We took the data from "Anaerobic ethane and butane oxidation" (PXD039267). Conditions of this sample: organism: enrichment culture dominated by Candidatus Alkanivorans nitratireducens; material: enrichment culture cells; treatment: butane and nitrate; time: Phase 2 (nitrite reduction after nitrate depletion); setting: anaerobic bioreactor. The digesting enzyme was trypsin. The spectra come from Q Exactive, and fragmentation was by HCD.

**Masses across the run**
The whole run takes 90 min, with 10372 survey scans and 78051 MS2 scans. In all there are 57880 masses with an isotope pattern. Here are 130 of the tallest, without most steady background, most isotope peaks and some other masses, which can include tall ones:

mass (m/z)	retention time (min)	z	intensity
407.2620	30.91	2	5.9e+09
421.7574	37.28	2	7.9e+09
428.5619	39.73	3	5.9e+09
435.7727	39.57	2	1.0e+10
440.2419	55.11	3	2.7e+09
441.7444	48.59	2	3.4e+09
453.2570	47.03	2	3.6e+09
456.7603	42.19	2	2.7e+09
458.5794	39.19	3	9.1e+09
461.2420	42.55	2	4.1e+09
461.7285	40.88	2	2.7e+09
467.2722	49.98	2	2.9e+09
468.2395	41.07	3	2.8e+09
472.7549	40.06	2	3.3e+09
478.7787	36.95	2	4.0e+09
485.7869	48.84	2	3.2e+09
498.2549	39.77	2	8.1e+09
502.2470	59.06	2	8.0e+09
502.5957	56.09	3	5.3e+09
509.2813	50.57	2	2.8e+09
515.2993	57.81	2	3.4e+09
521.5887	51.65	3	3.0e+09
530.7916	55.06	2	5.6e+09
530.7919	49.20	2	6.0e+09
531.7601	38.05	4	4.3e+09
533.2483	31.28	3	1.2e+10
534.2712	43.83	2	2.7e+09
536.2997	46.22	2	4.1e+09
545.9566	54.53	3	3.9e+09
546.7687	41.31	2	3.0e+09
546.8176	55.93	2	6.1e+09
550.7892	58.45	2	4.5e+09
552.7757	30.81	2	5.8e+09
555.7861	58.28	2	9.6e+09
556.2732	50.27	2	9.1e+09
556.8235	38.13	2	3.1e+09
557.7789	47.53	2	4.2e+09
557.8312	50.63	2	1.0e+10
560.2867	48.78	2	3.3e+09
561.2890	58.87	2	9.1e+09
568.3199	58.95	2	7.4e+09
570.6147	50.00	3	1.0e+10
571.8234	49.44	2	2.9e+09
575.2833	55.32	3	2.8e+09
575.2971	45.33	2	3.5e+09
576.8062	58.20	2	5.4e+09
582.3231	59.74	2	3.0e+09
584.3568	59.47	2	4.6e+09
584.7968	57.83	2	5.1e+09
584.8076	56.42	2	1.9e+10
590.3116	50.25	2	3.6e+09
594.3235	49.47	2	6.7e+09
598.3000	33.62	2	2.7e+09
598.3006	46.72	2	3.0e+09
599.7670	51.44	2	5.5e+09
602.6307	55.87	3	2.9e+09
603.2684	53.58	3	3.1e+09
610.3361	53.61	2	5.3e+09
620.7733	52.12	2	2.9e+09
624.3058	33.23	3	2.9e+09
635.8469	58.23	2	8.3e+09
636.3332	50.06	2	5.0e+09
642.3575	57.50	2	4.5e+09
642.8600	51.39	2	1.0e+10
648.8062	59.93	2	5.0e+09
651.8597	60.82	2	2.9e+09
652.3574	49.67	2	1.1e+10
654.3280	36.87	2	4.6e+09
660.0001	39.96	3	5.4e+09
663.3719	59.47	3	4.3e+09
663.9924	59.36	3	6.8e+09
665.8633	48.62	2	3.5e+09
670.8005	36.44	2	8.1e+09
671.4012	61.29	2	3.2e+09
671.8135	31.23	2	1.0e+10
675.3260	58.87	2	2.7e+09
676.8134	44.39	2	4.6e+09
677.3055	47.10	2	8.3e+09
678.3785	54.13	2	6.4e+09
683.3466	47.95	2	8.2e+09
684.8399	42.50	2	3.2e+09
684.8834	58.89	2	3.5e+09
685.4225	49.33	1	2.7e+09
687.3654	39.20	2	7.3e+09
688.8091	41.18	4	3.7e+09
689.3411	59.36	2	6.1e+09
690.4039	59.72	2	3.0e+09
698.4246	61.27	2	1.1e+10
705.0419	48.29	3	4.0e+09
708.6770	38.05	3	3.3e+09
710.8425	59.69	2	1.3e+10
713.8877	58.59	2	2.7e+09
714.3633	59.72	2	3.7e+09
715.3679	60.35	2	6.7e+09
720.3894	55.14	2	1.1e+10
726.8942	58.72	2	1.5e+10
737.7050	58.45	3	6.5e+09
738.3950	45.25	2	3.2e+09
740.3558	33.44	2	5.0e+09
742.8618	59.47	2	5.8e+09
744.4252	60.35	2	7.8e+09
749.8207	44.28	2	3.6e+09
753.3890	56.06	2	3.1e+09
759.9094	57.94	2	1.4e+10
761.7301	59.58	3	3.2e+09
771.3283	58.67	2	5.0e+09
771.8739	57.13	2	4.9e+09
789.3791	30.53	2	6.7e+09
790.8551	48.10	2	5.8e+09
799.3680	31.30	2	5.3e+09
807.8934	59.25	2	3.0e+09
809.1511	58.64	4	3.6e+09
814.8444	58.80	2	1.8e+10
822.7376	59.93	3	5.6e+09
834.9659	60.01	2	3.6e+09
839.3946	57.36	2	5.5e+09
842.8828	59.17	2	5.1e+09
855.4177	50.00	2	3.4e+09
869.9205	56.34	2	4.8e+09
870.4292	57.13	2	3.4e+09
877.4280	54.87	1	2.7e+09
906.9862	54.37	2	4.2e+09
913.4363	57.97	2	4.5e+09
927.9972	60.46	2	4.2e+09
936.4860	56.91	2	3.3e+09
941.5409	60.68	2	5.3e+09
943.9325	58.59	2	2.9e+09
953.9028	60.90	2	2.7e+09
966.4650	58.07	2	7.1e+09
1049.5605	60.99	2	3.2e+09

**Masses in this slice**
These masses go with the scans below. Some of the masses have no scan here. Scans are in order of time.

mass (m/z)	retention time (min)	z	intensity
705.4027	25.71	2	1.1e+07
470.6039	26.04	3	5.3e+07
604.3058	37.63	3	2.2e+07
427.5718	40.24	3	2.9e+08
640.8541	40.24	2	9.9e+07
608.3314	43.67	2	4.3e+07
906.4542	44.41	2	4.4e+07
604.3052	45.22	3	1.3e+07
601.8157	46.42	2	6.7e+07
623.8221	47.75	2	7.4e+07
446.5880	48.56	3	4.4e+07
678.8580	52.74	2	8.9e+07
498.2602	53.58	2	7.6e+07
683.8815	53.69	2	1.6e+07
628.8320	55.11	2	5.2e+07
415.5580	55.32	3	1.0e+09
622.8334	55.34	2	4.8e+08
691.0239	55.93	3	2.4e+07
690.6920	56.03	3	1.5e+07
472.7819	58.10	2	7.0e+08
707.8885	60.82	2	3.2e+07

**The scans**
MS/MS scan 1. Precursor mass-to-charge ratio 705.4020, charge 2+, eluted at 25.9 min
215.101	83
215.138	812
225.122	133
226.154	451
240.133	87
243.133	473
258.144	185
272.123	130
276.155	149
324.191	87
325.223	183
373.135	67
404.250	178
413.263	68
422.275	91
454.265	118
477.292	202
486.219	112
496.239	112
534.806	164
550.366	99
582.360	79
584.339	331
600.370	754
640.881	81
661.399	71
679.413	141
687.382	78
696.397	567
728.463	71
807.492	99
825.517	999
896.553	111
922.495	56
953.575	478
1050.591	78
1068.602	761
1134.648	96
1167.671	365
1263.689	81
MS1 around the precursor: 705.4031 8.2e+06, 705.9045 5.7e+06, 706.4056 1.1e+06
Annotated peaks:
215.101: internal-VD
215.138: a2
225.122: b2-H2O
226.154: internal-PK
243.133: b2
258.144: y2-H2O
272.123: internal-VDG
276.155: y2
324.191: b3-H2O
325.223: internal-KPV
404.250: y3
413.263: y7++
422.275: internal-PKPV
454.265: internal-PVKE
477.292: y9++
496.239: b5-H2O
534.806: y10++
550.366: internal-PKPVK
582.360: y5-H2O
584.339: y11++
600.370: y5
640.881: y12++
679.413: internal-PKPVKE
696.397: prec-H2O++
728.463: y6
825.517: y7
896.553: y8
953.575: y9
1050.591: y10-H2O
1068.602: y10
1134.648: b11
1167.671: y11
1263.689: b12
Best candidate: ELVDGAPKPVKEK (high, 99%)

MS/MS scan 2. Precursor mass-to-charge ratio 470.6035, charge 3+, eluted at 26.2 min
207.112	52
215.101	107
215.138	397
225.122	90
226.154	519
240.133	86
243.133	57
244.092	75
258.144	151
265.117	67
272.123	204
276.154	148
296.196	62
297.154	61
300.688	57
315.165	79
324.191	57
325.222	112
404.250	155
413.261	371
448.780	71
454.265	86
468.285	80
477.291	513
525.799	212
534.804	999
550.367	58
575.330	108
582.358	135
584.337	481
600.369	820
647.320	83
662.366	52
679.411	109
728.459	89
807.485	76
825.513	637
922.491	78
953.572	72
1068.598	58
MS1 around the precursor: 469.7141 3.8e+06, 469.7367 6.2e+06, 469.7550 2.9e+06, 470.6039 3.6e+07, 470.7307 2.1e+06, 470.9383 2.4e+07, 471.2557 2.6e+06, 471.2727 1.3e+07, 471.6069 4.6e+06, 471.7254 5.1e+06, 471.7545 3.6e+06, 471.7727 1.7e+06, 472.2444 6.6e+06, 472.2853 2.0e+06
Same neutral mass as scan 1, at another charge and at about the same time. Recurring here: scan 1's y6, y7, y7++, y9, y9++, y10, y10++ and y11++.
Annotated peaks:
215.101: internal-VD
215.138: a2
225.122: b2-H2O
226.154: internal-PK
243.133: b2
244.092: internal-DGA
258.144: y2-H2O
272.123: internal-VDG
276.154: y2
300.688: y5++
324.191: b3-H2O
325.222: internal-KPV
404.250: y3
413.261: y7++
448.780: y8++
454.265: internal-PVKE
468.285: y9-H2O++
477.291: y9++
525.799: y10-H2O++
534.804: y10++
550.367: internal-PKPVK
575.330: y11-H2O++
582.358: y5-H2O
584.337: y11++
600.369: y5
679.411: internal-PKPVKE
728.459: y6
825.513: y7
953.572: y9
1068.598: y10
Best candidate: ELVDGAPKPVKEK (high, 99%)

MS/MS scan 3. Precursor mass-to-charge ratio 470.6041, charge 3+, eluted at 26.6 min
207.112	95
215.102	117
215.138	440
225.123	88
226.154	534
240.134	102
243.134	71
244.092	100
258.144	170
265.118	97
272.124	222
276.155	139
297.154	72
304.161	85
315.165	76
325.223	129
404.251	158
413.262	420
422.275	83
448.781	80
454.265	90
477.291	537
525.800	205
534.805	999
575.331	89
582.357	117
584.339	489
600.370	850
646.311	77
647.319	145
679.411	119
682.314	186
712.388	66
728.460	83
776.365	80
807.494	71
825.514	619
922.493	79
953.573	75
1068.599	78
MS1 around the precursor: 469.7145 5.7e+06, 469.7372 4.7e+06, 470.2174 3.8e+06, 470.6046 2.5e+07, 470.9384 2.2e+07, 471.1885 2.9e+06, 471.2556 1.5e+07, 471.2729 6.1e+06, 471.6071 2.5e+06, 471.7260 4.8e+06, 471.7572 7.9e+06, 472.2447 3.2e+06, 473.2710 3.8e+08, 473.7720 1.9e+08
The same neutral mass as scan 1, in a different charge state. The peaks in common include scan 1's y6, y7, y7++, y9, y9++, y10, y10++ and y11++.
Annotated peaks:
215.102: internal-VD
215.138: a2
225.123: b2-H2O
226.154: internal-PK
243.134: b2
244.092: internal-DGA
258.144: y2-H2O
272.124: internal-VDG
276.155: y2
325.223: internal-KPV
404.251: y3
413.262: y7++
422.275: internal-PKPV
448.781: y8++
454.265: internal-PVKE
477.291: y9++
525.800: y10-H2O++
534.805: y10++
575.331: y11-H2O++
582.357: y5-H2O
584.339: y11++
600.370: y5
679.411: internal-PKPVKE
728.460: y6
825.514: y7
953.573: y9
1068.599: y10
Best candidate: ELVDGAPKPVKEK (high, 99%)

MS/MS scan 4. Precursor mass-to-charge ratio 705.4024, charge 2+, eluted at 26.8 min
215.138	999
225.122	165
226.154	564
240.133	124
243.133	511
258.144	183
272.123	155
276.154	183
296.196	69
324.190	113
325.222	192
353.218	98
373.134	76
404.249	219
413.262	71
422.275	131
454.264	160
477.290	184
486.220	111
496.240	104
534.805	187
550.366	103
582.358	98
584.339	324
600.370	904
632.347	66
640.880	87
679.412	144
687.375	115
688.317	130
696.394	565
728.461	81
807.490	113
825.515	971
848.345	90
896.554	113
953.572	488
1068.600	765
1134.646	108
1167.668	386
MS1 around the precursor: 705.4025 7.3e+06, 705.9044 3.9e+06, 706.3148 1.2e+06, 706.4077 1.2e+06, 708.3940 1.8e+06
The same neutral mass as scan 3, at another charge and at about the same time. The peaks in common include scan 3's y6, y7, y7++, y9, y9++, y10, y10++ and y11++.
Annotated peaks:
215.138: a2
225.122: b2-H2O
226.154: internal-PK
243.133: b2
258.144: y2-H2O
272.123: internal-VDG
276.154: y2
324.190: b3-H2O
325.222: internal-KPV
404.249: y3
413.262: y7++
422.275: internal-PKPV
454.264: internal-PVKE
477.290: y9++
496.240: b5-H2O
534.805: y10++
550.366: internal-PKPVK
582.358: y5-H2O
584.339: y11++
600.370: y5
632.347: b12++
640.880: y12++
679.412: internal-PKPVKE
696.394: prec-H2O++
728.461: y6
825.515: y7
896.554: y8
953.572: y9
1068.600: y10
1134.646: b11
1167.668: y11
Best candidate: ELVDGAPKPVKEK (high, 99%)

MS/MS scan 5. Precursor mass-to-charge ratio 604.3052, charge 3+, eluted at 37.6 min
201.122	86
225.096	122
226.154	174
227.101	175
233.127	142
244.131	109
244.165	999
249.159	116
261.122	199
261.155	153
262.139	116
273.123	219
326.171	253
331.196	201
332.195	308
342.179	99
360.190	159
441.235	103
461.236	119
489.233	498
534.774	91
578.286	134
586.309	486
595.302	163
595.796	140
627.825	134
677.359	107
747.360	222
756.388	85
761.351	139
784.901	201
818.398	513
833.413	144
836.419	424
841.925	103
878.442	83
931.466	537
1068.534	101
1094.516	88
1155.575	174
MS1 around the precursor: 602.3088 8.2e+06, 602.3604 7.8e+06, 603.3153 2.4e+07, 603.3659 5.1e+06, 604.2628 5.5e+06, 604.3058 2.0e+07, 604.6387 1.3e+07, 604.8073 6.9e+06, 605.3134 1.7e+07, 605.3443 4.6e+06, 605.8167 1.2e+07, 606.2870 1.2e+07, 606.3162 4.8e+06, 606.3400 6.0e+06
Annotated peaks:
225.096: b3-H2O
244.131: y3-NH3
261.155: y3
332.195: y4
342.179: internal-NVAG
534.774: y11++
578.286: y12++
627.825: y13++
677.359: y14++
747.360: y8
756.388: y16++
784.901: y17++
818.398: y9
833.413: y18-NH3++
841.925: y18++
1068.534: y11
1155.575: y12
Best candidate: GANGGTVVSHIASDNVAGGK (high, 99%)

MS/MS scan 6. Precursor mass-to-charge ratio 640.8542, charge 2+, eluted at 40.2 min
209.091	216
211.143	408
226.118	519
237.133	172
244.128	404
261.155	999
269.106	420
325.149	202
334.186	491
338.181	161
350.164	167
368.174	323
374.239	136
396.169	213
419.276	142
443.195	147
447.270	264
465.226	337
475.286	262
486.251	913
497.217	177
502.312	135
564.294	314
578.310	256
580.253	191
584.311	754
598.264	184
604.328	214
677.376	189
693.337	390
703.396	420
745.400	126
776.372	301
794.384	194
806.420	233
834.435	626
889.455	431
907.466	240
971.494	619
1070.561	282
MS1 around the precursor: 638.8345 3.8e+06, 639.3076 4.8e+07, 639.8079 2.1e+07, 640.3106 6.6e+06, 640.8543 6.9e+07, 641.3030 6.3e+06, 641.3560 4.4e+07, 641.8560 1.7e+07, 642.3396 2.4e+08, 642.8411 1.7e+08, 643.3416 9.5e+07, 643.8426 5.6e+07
Annotated peaks:
211.143: b2
237.133: internal-VH
244.128: y2-NH3
261.155: y2
269.106: internal-HM
334.186: internal-PVH
368.174: internal-VHM
374.239: y3
419.276: a4
447.270: b4
465.226: internal-PVHM
475.286: y4
486.251: y8++
497.217: internal-HMVE
564.294: internal-PVHMV
578.310: b5
584.311: y10++
604.328: y5
677.376: b6
693.337: internal-PVHMVE
703.396: y6
806.420: b7
834.435: y7
889.455: b8-H2O
907.466: b8
971.494: y8
1070.561: y9
Best candidate: IPVHMVETINK (high, 99%)

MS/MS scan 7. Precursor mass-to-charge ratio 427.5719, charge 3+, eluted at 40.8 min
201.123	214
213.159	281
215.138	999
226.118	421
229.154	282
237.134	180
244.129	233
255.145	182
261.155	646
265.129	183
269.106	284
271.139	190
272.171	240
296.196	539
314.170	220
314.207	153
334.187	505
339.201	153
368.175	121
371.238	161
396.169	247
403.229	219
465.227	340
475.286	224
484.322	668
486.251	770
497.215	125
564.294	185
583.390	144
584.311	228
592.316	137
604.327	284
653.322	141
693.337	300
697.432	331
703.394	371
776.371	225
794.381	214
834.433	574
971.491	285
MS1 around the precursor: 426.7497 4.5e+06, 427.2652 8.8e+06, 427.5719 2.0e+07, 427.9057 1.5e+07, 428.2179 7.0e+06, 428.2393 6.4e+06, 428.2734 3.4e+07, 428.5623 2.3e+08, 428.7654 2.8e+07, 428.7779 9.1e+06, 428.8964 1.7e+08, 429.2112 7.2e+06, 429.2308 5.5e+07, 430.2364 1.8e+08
The same neutral mass as scan 6, at another charge. Recurring here: that scan's y2, y4, y5, y6, y7, y8, y8++ and y10++.
Annotated peaks:
244.129: y2-NH3
261.155: y2
334.187: internal-PVH
368.175: internal-VHM
465.227: internal-PVHM
475.286: y4
486.251: y8++
497.215: internal-HMVE
564.294: internal-PVHMV
584.311: y10++
604.327: y5
693.337: internal-PVHMVE
703.394: y6
834.433: y7
971.491: y8
Best candidate: IPVHMVETINK (high, 99%)

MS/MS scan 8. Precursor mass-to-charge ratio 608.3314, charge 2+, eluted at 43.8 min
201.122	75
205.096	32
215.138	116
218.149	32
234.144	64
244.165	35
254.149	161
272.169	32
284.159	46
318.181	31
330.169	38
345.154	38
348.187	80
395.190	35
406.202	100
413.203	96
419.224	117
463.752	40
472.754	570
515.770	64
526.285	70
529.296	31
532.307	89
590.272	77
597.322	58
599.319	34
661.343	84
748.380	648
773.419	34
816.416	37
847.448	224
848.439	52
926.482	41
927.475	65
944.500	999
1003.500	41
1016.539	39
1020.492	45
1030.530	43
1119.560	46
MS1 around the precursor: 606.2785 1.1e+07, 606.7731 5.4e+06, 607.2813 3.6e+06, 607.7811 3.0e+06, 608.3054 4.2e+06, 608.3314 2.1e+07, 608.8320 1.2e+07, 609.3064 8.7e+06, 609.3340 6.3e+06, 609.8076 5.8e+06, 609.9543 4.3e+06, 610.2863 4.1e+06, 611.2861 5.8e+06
Annotated peaks:
201.122: internal-SI
234.144: y2
244.165: a3
254.149: b3-H2O
284.159: internal-PVS
348.187: y3
413.203: internal-PVSE
419.224: y4
463.752: y9-H2O++
472.754: y9++
526.285: internal-PVSEI
529.296: y10++
532.307: y5
597.322: internal-PVSEIA
599.319: prec-H2O++
661.343: y6
748.380: y7
847.448: y8
926.482: y9-H2O
927.475: y9-NH3
944.500: y9
Best candidate: ASIPVSEIANSK (high, 99%)

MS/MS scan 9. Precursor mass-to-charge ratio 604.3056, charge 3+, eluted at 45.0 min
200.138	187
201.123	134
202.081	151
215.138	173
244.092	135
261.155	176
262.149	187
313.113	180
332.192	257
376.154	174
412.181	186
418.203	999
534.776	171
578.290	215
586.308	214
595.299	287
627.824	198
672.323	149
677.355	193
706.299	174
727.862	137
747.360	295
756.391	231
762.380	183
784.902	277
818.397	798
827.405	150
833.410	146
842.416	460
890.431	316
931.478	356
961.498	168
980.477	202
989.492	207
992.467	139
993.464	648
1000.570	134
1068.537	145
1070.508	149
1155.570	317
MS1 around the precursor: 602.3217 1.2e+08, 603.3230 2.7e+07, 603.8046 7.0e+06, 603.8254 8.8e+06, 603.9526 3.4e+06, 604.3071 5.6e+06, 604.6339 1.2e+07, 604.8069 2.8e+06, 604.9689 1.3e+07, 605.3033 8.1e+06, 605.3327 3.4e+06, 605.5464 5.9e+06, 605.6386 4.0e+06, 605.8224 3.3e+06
Same precursor as scan 5, but 7 min later. Shared peaks include scan 5's y11, y11++, y12, y12++, y13++, y14++, y16++ and y17++.
Annotated peaks:
261.155: y3
332.192: y4
534.776: y11++
578.290: y12++
627.824: y13++
677.355: y14++
747.360: y8
756.391: y16++
784.902: y17++
818.397: y9
833.410: y18-NH3++
931.478: y10
1068.537: y11
1155.570: y12
Best candidate: GANGGTVVSHIASDNVAGGK (high, 99%)

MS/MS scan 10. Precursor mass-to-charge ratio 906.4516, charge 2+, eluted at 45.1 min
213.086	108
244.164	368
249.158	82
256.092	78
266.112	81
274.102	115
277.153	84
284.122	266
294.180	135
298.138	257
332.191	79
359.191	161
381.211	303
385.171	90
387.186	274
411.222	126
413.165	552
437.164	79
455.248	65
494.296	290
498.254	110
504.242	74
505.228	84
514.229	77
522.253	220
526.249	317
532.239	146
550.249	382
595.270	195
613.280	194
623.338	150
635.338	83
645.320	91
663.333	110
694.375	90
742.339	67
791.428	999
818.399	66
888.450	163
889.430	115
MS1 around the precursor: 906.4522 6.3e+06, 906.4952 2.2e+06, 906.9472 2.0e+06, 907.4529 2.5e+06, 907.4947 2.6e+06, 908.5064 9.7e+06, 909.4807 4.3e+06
Annotated peaks:
332.191: y4
818.399: y9
Best candidate: GANGGTVVSHIASDNVAGGK as its M+1 isotope (very low, 35%); GAN[+0.9840]GGTVVSHIASDNVAGGK (very low, 20%); something else (low, 45%)
A deamidated peptide is hard to tell from a heavier isotope of the unmodified one.

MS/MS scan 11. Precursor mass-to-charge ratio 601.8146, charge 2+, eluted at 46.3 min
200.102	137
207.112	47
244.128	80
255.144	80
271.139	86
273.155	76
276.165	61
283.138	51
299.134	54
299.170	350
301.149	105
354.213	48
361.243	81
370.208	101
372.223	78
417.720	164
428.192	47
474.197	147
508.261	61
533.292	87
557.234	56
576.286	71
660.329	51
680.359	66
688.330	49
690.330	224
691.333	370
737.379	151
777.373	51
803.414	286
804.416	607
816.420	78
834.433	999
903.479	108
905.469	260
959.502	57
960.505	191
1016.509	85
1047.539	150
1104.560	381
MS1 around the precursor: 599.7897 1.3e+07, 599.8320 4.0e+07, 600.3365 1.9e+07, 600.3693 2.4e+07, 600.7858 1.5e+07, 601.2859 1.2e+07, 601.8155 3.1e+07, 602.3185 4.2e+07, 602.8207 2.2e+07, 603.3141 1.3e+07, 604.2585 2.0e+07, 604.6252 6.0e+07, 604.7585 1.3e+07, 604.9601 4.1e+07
Annotated peaks:
244.128: b3
273.155: a4
276.165: y2
283.138: b4-H2O
301.149: b4
576.286: y4
690.330: y5
803.414: y6
959.502: y8
Best candidate: VGSGVINNWTR (fairly high, 90%)

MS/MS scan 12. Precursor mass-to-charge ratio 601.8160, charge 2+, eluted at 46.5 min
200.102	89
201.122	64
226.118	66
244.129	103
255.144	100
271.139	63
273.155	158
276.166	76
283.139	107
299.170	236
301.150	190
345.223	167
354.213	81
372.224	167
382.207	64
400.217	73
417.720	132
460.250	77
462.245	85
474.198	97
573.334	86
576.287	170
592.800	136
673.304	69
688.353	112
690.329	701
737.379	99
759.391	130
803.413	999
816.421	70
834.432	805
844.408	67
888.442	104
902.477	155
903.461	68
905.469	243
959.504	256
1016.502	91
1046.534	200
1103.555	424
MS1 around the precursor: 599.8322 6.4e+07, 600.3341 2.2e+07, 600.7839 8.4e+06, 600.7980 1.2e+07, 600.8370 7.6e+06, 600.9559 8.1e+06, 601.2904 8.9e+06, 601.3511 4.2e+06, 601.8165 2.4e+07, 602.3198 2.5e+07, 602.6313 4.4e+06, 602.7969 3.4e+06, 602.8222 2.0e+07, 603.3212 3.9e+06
Same precursor as scan 11 and at about the same time. The peaks in common include scan 11's b3, b4, y2, y4, y5, y6 and y8.
Annotated peaks:
226.118: b3-H2O
244.129: b3
273.155: a4
276.166: y2
283.139: b4-H2O
301.150: b4
372.224: a5
382.207: b5-H2O
400.217: b5
462.245: y3
576.287: y4
673.304: y5-NH3
690.329: y5
803.413: y6
902.477: y7
959.504: y8
1046.534: y9
1103.555: y10
Best candidate: VGSGVINNWTR (high, 99%)

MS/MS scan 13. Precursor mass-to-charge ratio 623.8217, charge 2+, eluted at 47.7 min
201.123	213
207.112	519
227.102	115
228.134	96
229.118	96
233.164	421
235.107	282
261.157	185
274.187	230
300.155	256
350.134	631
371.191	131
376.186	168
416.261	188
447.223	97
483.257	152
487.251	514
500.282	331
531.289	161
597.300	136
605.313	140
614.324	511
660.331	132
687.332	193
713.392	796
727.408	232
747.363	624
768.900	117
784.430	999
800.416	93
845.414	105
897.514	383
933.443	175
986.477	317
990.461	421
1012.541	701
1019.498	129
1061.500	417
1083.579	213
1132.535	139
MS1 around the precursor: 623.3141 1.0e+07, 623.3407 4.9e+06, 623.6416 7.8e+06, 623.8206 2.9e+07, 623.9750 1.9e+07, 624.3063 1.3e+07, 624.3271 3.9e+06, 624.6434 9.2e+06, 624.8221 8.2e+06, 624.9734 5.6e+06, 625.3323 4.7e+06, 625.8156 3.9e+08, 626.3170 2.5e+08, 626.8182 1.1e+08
Annotated peaks:
201.123: internal-DL-CO
207.112: a2
227.102: internal-PE
229.118: internal-DL
235.107: b2
274.187: y2
300.155: internal-ADL
350.134: b3
371.191: internal-ADLA
483.257: y4-NH3
500.282: y4
597.300: y5-NH3
614.324: y5
713.392: y6
747.363: b7
784.430: y7
897.514: y8
1012.541: y9
1083.579: y10
Best candidate: YADLAVNPEVR (high, 99%)

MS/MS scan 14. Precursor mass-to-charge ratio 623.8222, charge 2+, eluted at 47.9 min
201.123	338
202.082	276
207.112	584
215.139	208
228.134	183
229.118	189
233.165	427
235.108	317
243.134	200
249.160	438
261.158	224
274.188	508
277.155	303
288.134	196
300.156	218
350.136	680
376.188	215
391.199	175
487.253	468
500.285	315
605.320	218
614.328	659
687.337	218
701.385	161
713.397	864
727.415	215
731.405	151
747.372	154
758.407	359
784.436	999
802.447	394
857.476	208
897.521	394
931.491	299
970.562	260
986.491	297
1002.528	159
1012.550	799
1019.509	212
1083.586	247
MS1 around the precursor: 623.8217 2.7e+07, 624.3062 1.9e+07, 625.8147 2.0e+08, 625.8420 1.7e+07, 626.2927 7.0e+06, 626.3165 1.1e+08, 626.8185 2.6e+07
Same precursor as scan 13 and at about the same time. Recurring here: scan 13's y2, y4, y5, y6, y7, y8, y9 and y10.
Annotated peaks:
201.123: internal-DL-CO
207.112: a2
229.118: internal-DL
235.108: b2
274.188: y2
300.156: internal-ADL
350.136: b3
500.285: y4
614.328: y5
713.397: y6
747.372: b7
784.436: y7
897.521: y8
1012.550: y9
1083.586: y10
Best candidate: YADLAVNPEVR (high, 99%)

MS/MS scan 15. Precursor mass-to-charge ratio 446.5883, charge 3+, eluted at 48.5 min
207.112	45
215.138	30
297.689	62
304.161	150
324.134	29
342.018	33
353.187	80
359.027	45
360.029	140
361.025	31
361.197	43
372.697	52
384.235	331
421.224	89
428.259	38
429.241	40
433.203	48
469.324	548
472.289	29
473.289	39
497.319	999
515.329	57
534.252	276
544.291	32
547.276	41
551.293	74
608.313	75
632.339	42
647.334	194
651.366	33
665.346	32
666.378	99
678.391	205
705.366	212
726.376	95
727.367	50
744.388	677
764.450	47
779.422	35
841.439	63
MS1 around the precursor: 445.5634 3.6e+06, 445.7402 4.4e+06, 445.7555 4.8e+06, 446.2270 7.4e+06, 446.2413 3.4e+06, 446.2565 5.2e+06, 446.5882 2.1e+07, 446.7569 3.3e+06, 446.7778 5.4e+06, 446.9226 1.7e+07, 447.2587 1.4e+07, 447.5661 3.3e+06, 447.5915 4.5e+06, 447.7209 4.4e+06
Annotated peaks:
215.138: internal-LT
297.689: b5++
304.161: y2
372.697: y6++
384.235: b3
421.224: y7++
433.203: y3
469.324: a4
497.319: b4
534.252: y4
647.334: y5
726.376: y6-H2O
727.367: y6-NH3
744.388: y6
841.439: y7
Best candidate: RLNLPPLTEER (high, 99%)

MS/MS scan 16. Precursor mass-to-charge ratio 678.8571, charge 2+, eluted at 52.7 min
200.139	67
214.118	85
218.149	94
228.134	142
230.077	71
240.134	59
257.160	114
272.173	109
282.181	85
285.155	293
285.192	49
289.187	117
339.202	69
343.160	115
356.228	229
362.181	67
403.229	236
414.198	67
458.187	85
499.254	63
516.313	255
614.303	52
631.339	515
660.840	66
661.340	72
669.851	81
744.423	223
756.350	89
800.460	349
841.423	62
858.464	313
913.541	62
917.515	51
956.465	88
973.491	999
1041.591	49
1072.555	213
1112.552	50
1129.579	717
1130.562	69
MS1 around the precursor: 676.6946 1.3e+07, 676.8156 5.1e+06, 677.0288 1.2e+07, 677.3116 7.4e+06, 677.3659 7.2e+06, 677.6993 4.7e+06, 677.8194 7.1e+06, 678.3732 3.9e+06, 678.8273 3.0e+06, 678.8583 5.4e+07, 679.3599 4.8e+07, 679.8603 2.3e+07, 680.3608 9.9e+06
Annotated peaks:
200.139: a3
214.118: internal-GVG
218.149: y2
228.134: b3
230.077: internal-DN
257.160: a4
285.155: b4
289.187: y3
343.160: internal-DNI
403.229: y4
414.198: internal-DLNA
458.187: internal-DNID
499.254: b6
516.313: y5
631.339: y6
669.851: prec-H2O++
744.423: y7
858.464: y8
956.465: y9-NH3
973.491: y9
1072.555: y10
1112.552: y11-NH3
1129.579: y11
Best candidate: AGVGVDNIDLNAAK (high, 99%)

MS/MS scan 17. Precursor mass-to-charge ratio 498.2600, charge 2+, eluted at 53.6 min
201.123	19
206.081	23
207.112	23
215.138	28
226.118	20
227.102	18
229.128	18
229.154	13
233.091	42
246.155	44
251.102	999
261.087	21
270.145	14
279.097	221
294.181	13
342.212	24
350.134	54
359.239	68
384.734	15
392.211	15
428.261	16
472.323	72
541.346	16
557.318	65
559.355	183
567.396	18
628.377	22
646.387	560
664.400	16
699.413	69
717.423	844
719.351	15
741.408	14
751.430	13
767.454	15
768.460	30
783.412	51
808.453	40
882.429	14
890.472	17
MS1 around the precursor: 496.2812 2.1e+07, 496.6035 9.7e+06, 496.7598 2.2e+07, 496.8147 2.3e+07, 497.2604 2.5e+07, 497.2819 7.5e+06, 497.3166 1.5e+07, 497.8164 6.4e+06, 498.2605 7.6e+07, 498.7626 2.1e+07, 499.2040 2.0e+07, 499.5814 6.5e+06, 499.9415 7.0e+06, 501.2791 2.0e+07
Annotated peaks:
201.123: internal-SL
229.128: y2-NH3
246.155: y2
251.102: a2
261.087: b2-H2O
279.097: b2
342.212: y3-NH3
350.134: b3
359.239: y3
472.323: y4
541.346: y5-H2O
559.355: y5
628.377: y6-H2O
646.387: y6
699.413: y7-H2O
717.423: y7
Best candidate: DYASSLLAR (high, 99%)

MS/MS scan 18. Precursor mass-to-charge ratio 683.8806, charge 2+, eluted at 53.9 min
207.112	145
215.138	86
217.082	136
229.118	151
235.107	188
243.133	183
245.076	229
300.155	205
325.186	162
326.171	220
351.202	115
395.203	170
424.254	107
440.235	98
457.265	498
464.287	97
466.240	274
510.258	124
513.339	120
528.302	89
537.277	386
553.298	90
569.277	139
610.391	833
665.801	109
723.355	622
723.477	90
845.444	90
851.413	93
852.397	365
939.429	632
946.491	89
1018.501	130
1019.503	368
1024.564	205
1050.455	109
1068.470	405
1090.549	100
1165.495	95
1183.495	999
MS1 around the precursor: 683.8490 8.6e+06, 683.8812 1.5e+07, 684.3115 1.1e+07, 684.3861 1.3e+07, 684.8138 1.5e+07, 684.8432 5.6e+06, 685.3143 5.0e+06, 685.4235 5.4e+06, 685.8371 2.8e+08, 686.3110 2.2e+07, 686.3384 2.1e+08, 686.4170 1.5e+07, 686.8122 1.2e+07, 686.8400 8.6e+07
Annotated peaks:
215.138: b2
325.186: b3-H2O
326.171: b3-NH3
513.339: y5
610.391: y6
723.477: y7
1024.564: y10
Best candidate: LTQGDELPPGVLK (fairly high, 90%)

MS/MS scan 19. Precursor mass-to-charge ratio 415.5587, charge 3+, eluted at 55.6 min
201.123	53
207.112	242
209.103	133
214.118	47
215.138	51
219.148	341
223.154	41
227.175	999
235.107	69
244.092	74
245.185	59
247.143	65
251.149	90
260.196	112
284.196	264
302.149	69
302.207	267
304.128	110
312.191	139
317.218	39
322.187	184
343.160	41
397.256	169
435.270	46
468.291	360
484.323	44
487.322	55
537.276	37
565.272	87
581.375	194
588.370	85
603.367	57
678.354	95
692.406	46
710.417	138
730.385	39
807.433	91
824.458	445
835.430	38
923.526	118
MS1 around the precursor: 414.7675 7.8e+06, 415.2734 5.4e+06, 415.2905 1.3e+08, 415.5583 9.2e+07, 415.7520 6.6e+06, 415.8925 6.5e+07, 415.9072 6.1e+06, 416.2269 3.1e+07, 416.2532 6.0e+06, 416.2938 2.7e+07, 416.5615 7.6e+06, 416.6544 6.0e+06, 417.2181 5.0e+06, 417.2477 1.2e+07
Annotated peaks:
260.196: y2
304.128: b3-H2O
322.187: internal-IAH
343.160: internal-VNE
397.256: y3
435.270: internal-IAHL
468.291: y4
581.375: y5
692.406: y6-H2O
710.417: y6
807.433: y7-NH3
824.458: y7
923.526: y8
Best candidate: SSFVNEIAHLK (high, 99%)

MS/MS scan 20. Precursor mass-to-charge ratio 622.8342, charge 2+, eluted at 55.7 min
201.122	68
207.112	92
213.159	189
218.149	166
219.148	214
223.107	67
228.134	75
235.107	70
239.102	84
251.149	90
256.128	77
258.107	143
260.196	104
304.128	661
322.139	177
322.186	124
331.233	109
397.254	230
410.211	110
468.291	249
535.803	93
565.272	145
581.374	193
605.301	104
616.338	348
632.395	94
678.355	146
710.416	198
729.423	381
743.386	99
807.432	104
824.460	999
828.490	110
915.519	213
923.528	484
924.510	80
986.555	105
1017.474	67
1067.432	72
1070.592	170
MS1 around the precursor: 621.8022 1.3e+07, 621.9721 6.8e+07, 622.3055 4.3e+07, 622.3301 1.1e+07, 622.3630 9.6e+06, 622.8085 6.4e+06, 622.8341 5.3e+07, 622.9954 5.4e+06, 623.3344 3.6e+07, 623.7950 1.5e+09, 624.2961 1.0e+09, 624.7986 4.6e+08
The same neutral mass as scan 19, at another charge and at about the same time. The peaks in common include scan 19's y2, y3, y4, y5, y6, y7 and y8.
Annotated peaks:
207.112: internal-SF-CO
235.107: internal-SF
251.149: internal-HL
260.196: y2
304.128: b3-H2O
322.139: b3
322.186: internal-IAH
397.254: y3
468.291: y4
535.803: y9++
581.374: y5
710.416: y6
807.432: y7-NH3
824.460: y7
923.528: y8
1070.592: y9
Best candidate: SSFVNEIAHLK (high, 99%)

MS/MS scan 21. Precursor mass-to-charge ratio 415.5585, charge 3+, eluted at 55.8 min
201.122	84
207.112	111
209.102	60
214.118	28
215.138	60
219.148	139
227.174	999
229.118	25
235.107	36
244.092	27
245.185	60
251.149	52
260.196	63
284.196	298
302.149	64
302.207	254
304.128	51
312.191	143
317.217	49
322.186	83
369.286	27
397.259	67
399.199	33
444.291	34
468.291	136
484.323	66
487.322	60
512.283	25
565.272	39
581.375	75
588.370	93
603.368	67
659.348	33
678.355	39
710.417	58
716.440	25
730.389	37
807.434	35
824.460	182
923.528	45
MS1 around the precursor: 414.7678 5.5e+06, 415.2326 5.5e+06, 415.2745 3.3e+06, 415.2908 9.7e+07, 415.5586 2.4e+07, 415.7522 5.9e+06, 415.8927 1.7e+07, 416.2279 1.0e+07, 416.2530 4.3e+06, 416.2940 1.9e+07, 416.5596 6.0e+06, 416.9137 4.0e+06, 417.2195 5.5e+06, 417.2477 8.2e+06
Same neutral mass as scan 20, in a different charge state and at about the same time. Shared peaks include scan 20's y2, y3, y4, y5, y6, y7 and y8.
Annotated peaks:
260.196: y2
304.128: b3-H2O
397.259: y3
468.291: y4
581.375: y5
710.417: y6
807.434: y7-NH3
824.460: y7
923.528: y8
Best candidate: SSFVNEIAHLK (high, 99%)

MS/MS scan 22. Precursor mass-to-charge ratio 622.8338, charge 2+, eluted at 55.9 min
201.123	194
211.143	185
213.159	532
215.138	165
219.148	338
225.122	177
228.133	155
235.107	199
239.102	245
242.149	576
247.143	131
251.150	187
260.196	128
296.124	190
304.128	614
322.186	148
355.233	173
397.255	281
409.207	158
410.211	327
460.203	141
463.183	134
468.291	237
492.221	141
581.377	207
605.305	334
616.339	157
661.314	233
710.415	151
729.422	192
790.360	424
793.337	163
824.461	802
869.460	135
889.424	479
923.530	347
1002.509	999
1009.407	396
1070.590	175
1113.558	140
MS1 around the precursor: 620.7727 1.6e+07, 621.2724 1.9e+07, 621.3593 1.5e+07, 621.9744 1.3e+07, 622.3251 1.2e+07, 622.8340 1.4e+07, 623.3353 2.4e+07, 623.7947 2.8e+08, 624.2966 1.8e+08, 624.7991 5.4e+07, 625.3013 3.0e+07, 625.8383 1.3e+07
Same neutral mass as scan 21, in a different charge state and at about the same time. The peaks in common include that scan's y2, y3, y4, y5, y6, y7 and y8.
Annotated peaks:
260.196: y2
304.128: b3-H2O
322.186: internal-IAH
397.255: y3
468.291: y4
581.377: y5
710.415: y6
824.461: y7
923.530: y8
1070.590: y9
Best candidate: SSFVNEIAHLK (high, 99%)

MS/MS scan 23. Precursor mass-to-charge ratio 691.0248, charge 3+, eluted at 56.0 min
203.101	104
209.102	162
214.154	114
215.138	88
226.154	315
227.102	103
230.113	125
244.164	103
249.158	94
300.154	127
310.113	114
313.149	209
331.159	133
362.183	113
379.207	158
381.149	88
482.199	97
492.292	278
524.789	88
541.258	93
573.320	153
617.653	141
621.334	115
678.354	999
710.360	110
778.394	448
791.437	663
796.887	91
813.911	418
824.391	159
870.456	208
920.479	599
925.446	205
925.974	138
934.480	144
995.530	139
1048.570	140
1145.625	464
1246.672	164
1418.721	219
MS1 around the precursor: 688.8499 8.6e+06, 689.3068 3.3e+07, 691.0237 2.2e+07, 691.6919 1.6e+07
Annotated peaks:
203.101: b2
209.102: internal-AH
226.154: internal-PK
230.113: internal-TQ
300.154: internal-EIG
310.113: internal-HGD
313.149: b3-H2O
331.159: b3
362.183: y3-NH3
379.207: y3
381.149: internal-AHGD
492.292: y4
524.789: y9++
573.320: y10++
621.334: y5
678.354: y6
778.394: y14++
791.437: y7
813.911: y15++
824.391: b8
870.456: y16++
920.479: y8
925.974: y17-NH3++
934.480: y17++
1048.570: y9
1145.625: y10
1246.672: y11
1418.721: y13
Best candidate: TTQIAHGDTPKEIGEIFGR as its M+1 isotope (high, 99%)

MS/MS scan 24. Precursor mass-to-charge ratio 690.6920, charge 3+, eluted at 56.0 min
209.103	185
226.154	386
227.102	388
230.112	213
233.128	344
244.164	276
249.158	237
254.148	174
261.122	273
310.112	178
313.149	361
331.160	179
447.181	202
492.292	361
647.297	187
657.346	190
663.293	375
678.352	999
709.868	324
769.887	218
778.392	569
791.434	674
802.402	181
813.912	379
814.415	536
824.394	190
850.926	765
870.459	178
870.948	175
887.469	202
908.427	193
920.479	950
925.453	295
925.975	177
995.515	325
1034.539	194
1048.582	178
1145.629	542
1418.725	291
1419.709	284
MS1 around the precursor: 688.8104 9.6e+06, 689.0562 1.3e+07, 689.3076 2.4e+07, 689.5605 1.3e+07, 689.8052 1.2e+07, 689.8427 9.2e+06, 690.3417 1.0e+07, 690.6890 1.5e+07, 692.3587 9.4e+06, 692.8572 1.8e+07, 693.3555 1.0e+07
Annotated peaks:
209.103: internal-AH
226.154: internal-PK
230.112: internal-TQ
310.112: internal-HGD
313.149: b3-H2O
331.160: b3
492.292: y4
678.352: y6
709.868: y13++
769.887: y14-NH3++
778.392: y14++
791.434: y7
813.912: y15++
814.415: y15++ isotope
824.394: b8
870.459: y16++
908.427: b9-NH3
920.479: y8
925.453: b9
925.975: y17-NH3++
1048.582: y9
1145.629: y10
1418.725: y13
Best candidate: TTQIAHGDTPKEIGEIFGR (high, 99%)

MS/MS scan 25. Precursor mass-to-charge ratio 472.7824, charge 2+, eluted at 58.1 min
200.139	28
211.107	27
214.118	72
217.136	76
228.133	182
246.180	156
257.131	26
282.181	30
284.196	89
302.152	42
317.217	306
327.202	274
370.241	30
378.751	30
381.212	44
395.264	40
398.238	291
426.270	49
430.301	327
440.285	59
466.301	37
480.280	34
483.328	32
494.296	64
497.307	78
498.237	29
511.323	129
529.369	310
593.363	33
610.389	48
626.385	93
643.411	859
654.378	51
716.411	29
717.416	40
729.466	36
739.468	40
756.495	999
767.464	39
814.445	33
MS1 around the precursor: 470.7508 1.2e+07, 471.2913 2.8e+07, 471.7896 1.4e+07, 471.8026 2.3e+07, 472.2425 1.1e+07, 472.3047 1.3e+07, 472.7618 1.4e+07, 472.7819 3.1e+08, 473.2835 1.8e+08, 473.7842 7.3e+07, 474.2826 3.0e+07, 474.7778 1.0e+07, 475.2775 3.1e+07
Annotated peaks:
200.139: internal-LN-CO
214.118: internal-NV
228.133: internal-LN
246.180: y2
284.196: internal-VLA
302.152: b3
317.217: y3
327.202: internal-LNV
370.241: y7-NH3++
378.751: y7++
398.238: internal-NVLA
430.301: y4
440.285: internal-LNVL
498.237: b5-NH3
529.369: y5
626.385: y6-NH3
643.411: y6
739.468: y7-NH3
756.495: y7
Best candidate: GMLNVLAVK (high, 99%)

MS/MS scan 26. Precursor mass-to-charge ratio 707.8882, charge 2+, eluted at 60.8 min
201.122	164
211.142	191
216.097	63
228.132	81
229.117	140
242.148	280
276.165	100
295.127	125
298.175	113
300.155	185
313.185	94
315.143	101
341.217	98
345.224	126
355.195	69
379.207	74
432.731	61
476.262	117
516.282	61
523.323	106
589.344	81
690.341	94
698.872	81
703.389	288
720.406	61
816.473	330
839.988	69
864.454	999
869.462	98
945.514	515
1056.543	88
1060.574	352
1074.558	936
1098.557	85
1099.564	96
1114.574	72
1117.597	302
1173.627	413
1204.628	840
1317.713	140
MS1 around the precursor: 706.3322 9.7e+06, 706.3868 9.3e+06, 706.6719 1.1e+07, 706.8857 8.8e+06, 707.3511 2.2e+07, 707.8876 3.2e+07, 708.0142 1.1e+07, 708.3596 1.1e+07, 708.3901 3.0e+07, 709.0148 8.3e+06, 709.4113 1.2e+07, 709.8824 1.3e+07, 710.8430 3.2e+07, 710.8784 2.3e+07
Annotated peaks:
201.122: internal-LS
211.142: b2
276.165: y2
298.175: b3
355.195: b4
432.731: y8++
864.454: y8
945.514: y9-H2O
1060.574: y10
1117.597: y11
1204.628: y12
1317.713: y13
Best candidate: PLSGPVPTFGVSTR (fairly high, 90%)

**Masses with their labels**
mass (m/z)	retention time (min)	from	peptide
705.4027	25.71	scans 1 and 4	ELVDGAPKPVKEK
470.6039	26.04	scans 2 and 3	ELVDGAPKPVKEK
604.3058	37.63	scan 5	GANGGTVVSHIASDNVAGGK
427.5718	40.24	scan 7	IPVHMVETINK
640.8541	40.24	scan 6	IPVHMVETINK
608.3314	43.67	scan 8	ASIPVSEIANSK
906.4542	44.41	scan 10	GANGGTVVSHIASDNVAGGK as its M+1 isotope (only a guess)
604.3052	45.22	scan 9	GANGGTVVSHIASDNVAGGK
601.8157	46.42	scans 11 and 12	VGSGVINNWTR
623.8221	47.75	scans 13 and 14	YADLAVNPEVR
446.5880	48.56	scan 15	RLNLPPLTEER
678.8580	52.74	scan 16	AGVGVDNIDLNAAK
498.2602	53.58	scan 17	DYASSLLAR
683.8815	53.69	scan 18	LTQGDELPPGVLK
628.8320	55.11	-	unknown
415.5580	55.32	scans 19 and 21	SSFVNEIAHLK
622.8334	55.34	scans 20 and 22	SSFVNEIAHLK
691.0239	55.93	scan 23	TTQIAHGDTPKEIGEIFGR as its M+1 isotope
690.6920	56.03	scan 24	TTQIAHGDTPKEIGEIFGR
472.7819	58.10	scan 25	GMLNVLAVK
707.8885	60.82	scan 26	PLSGPVPTFGVSTR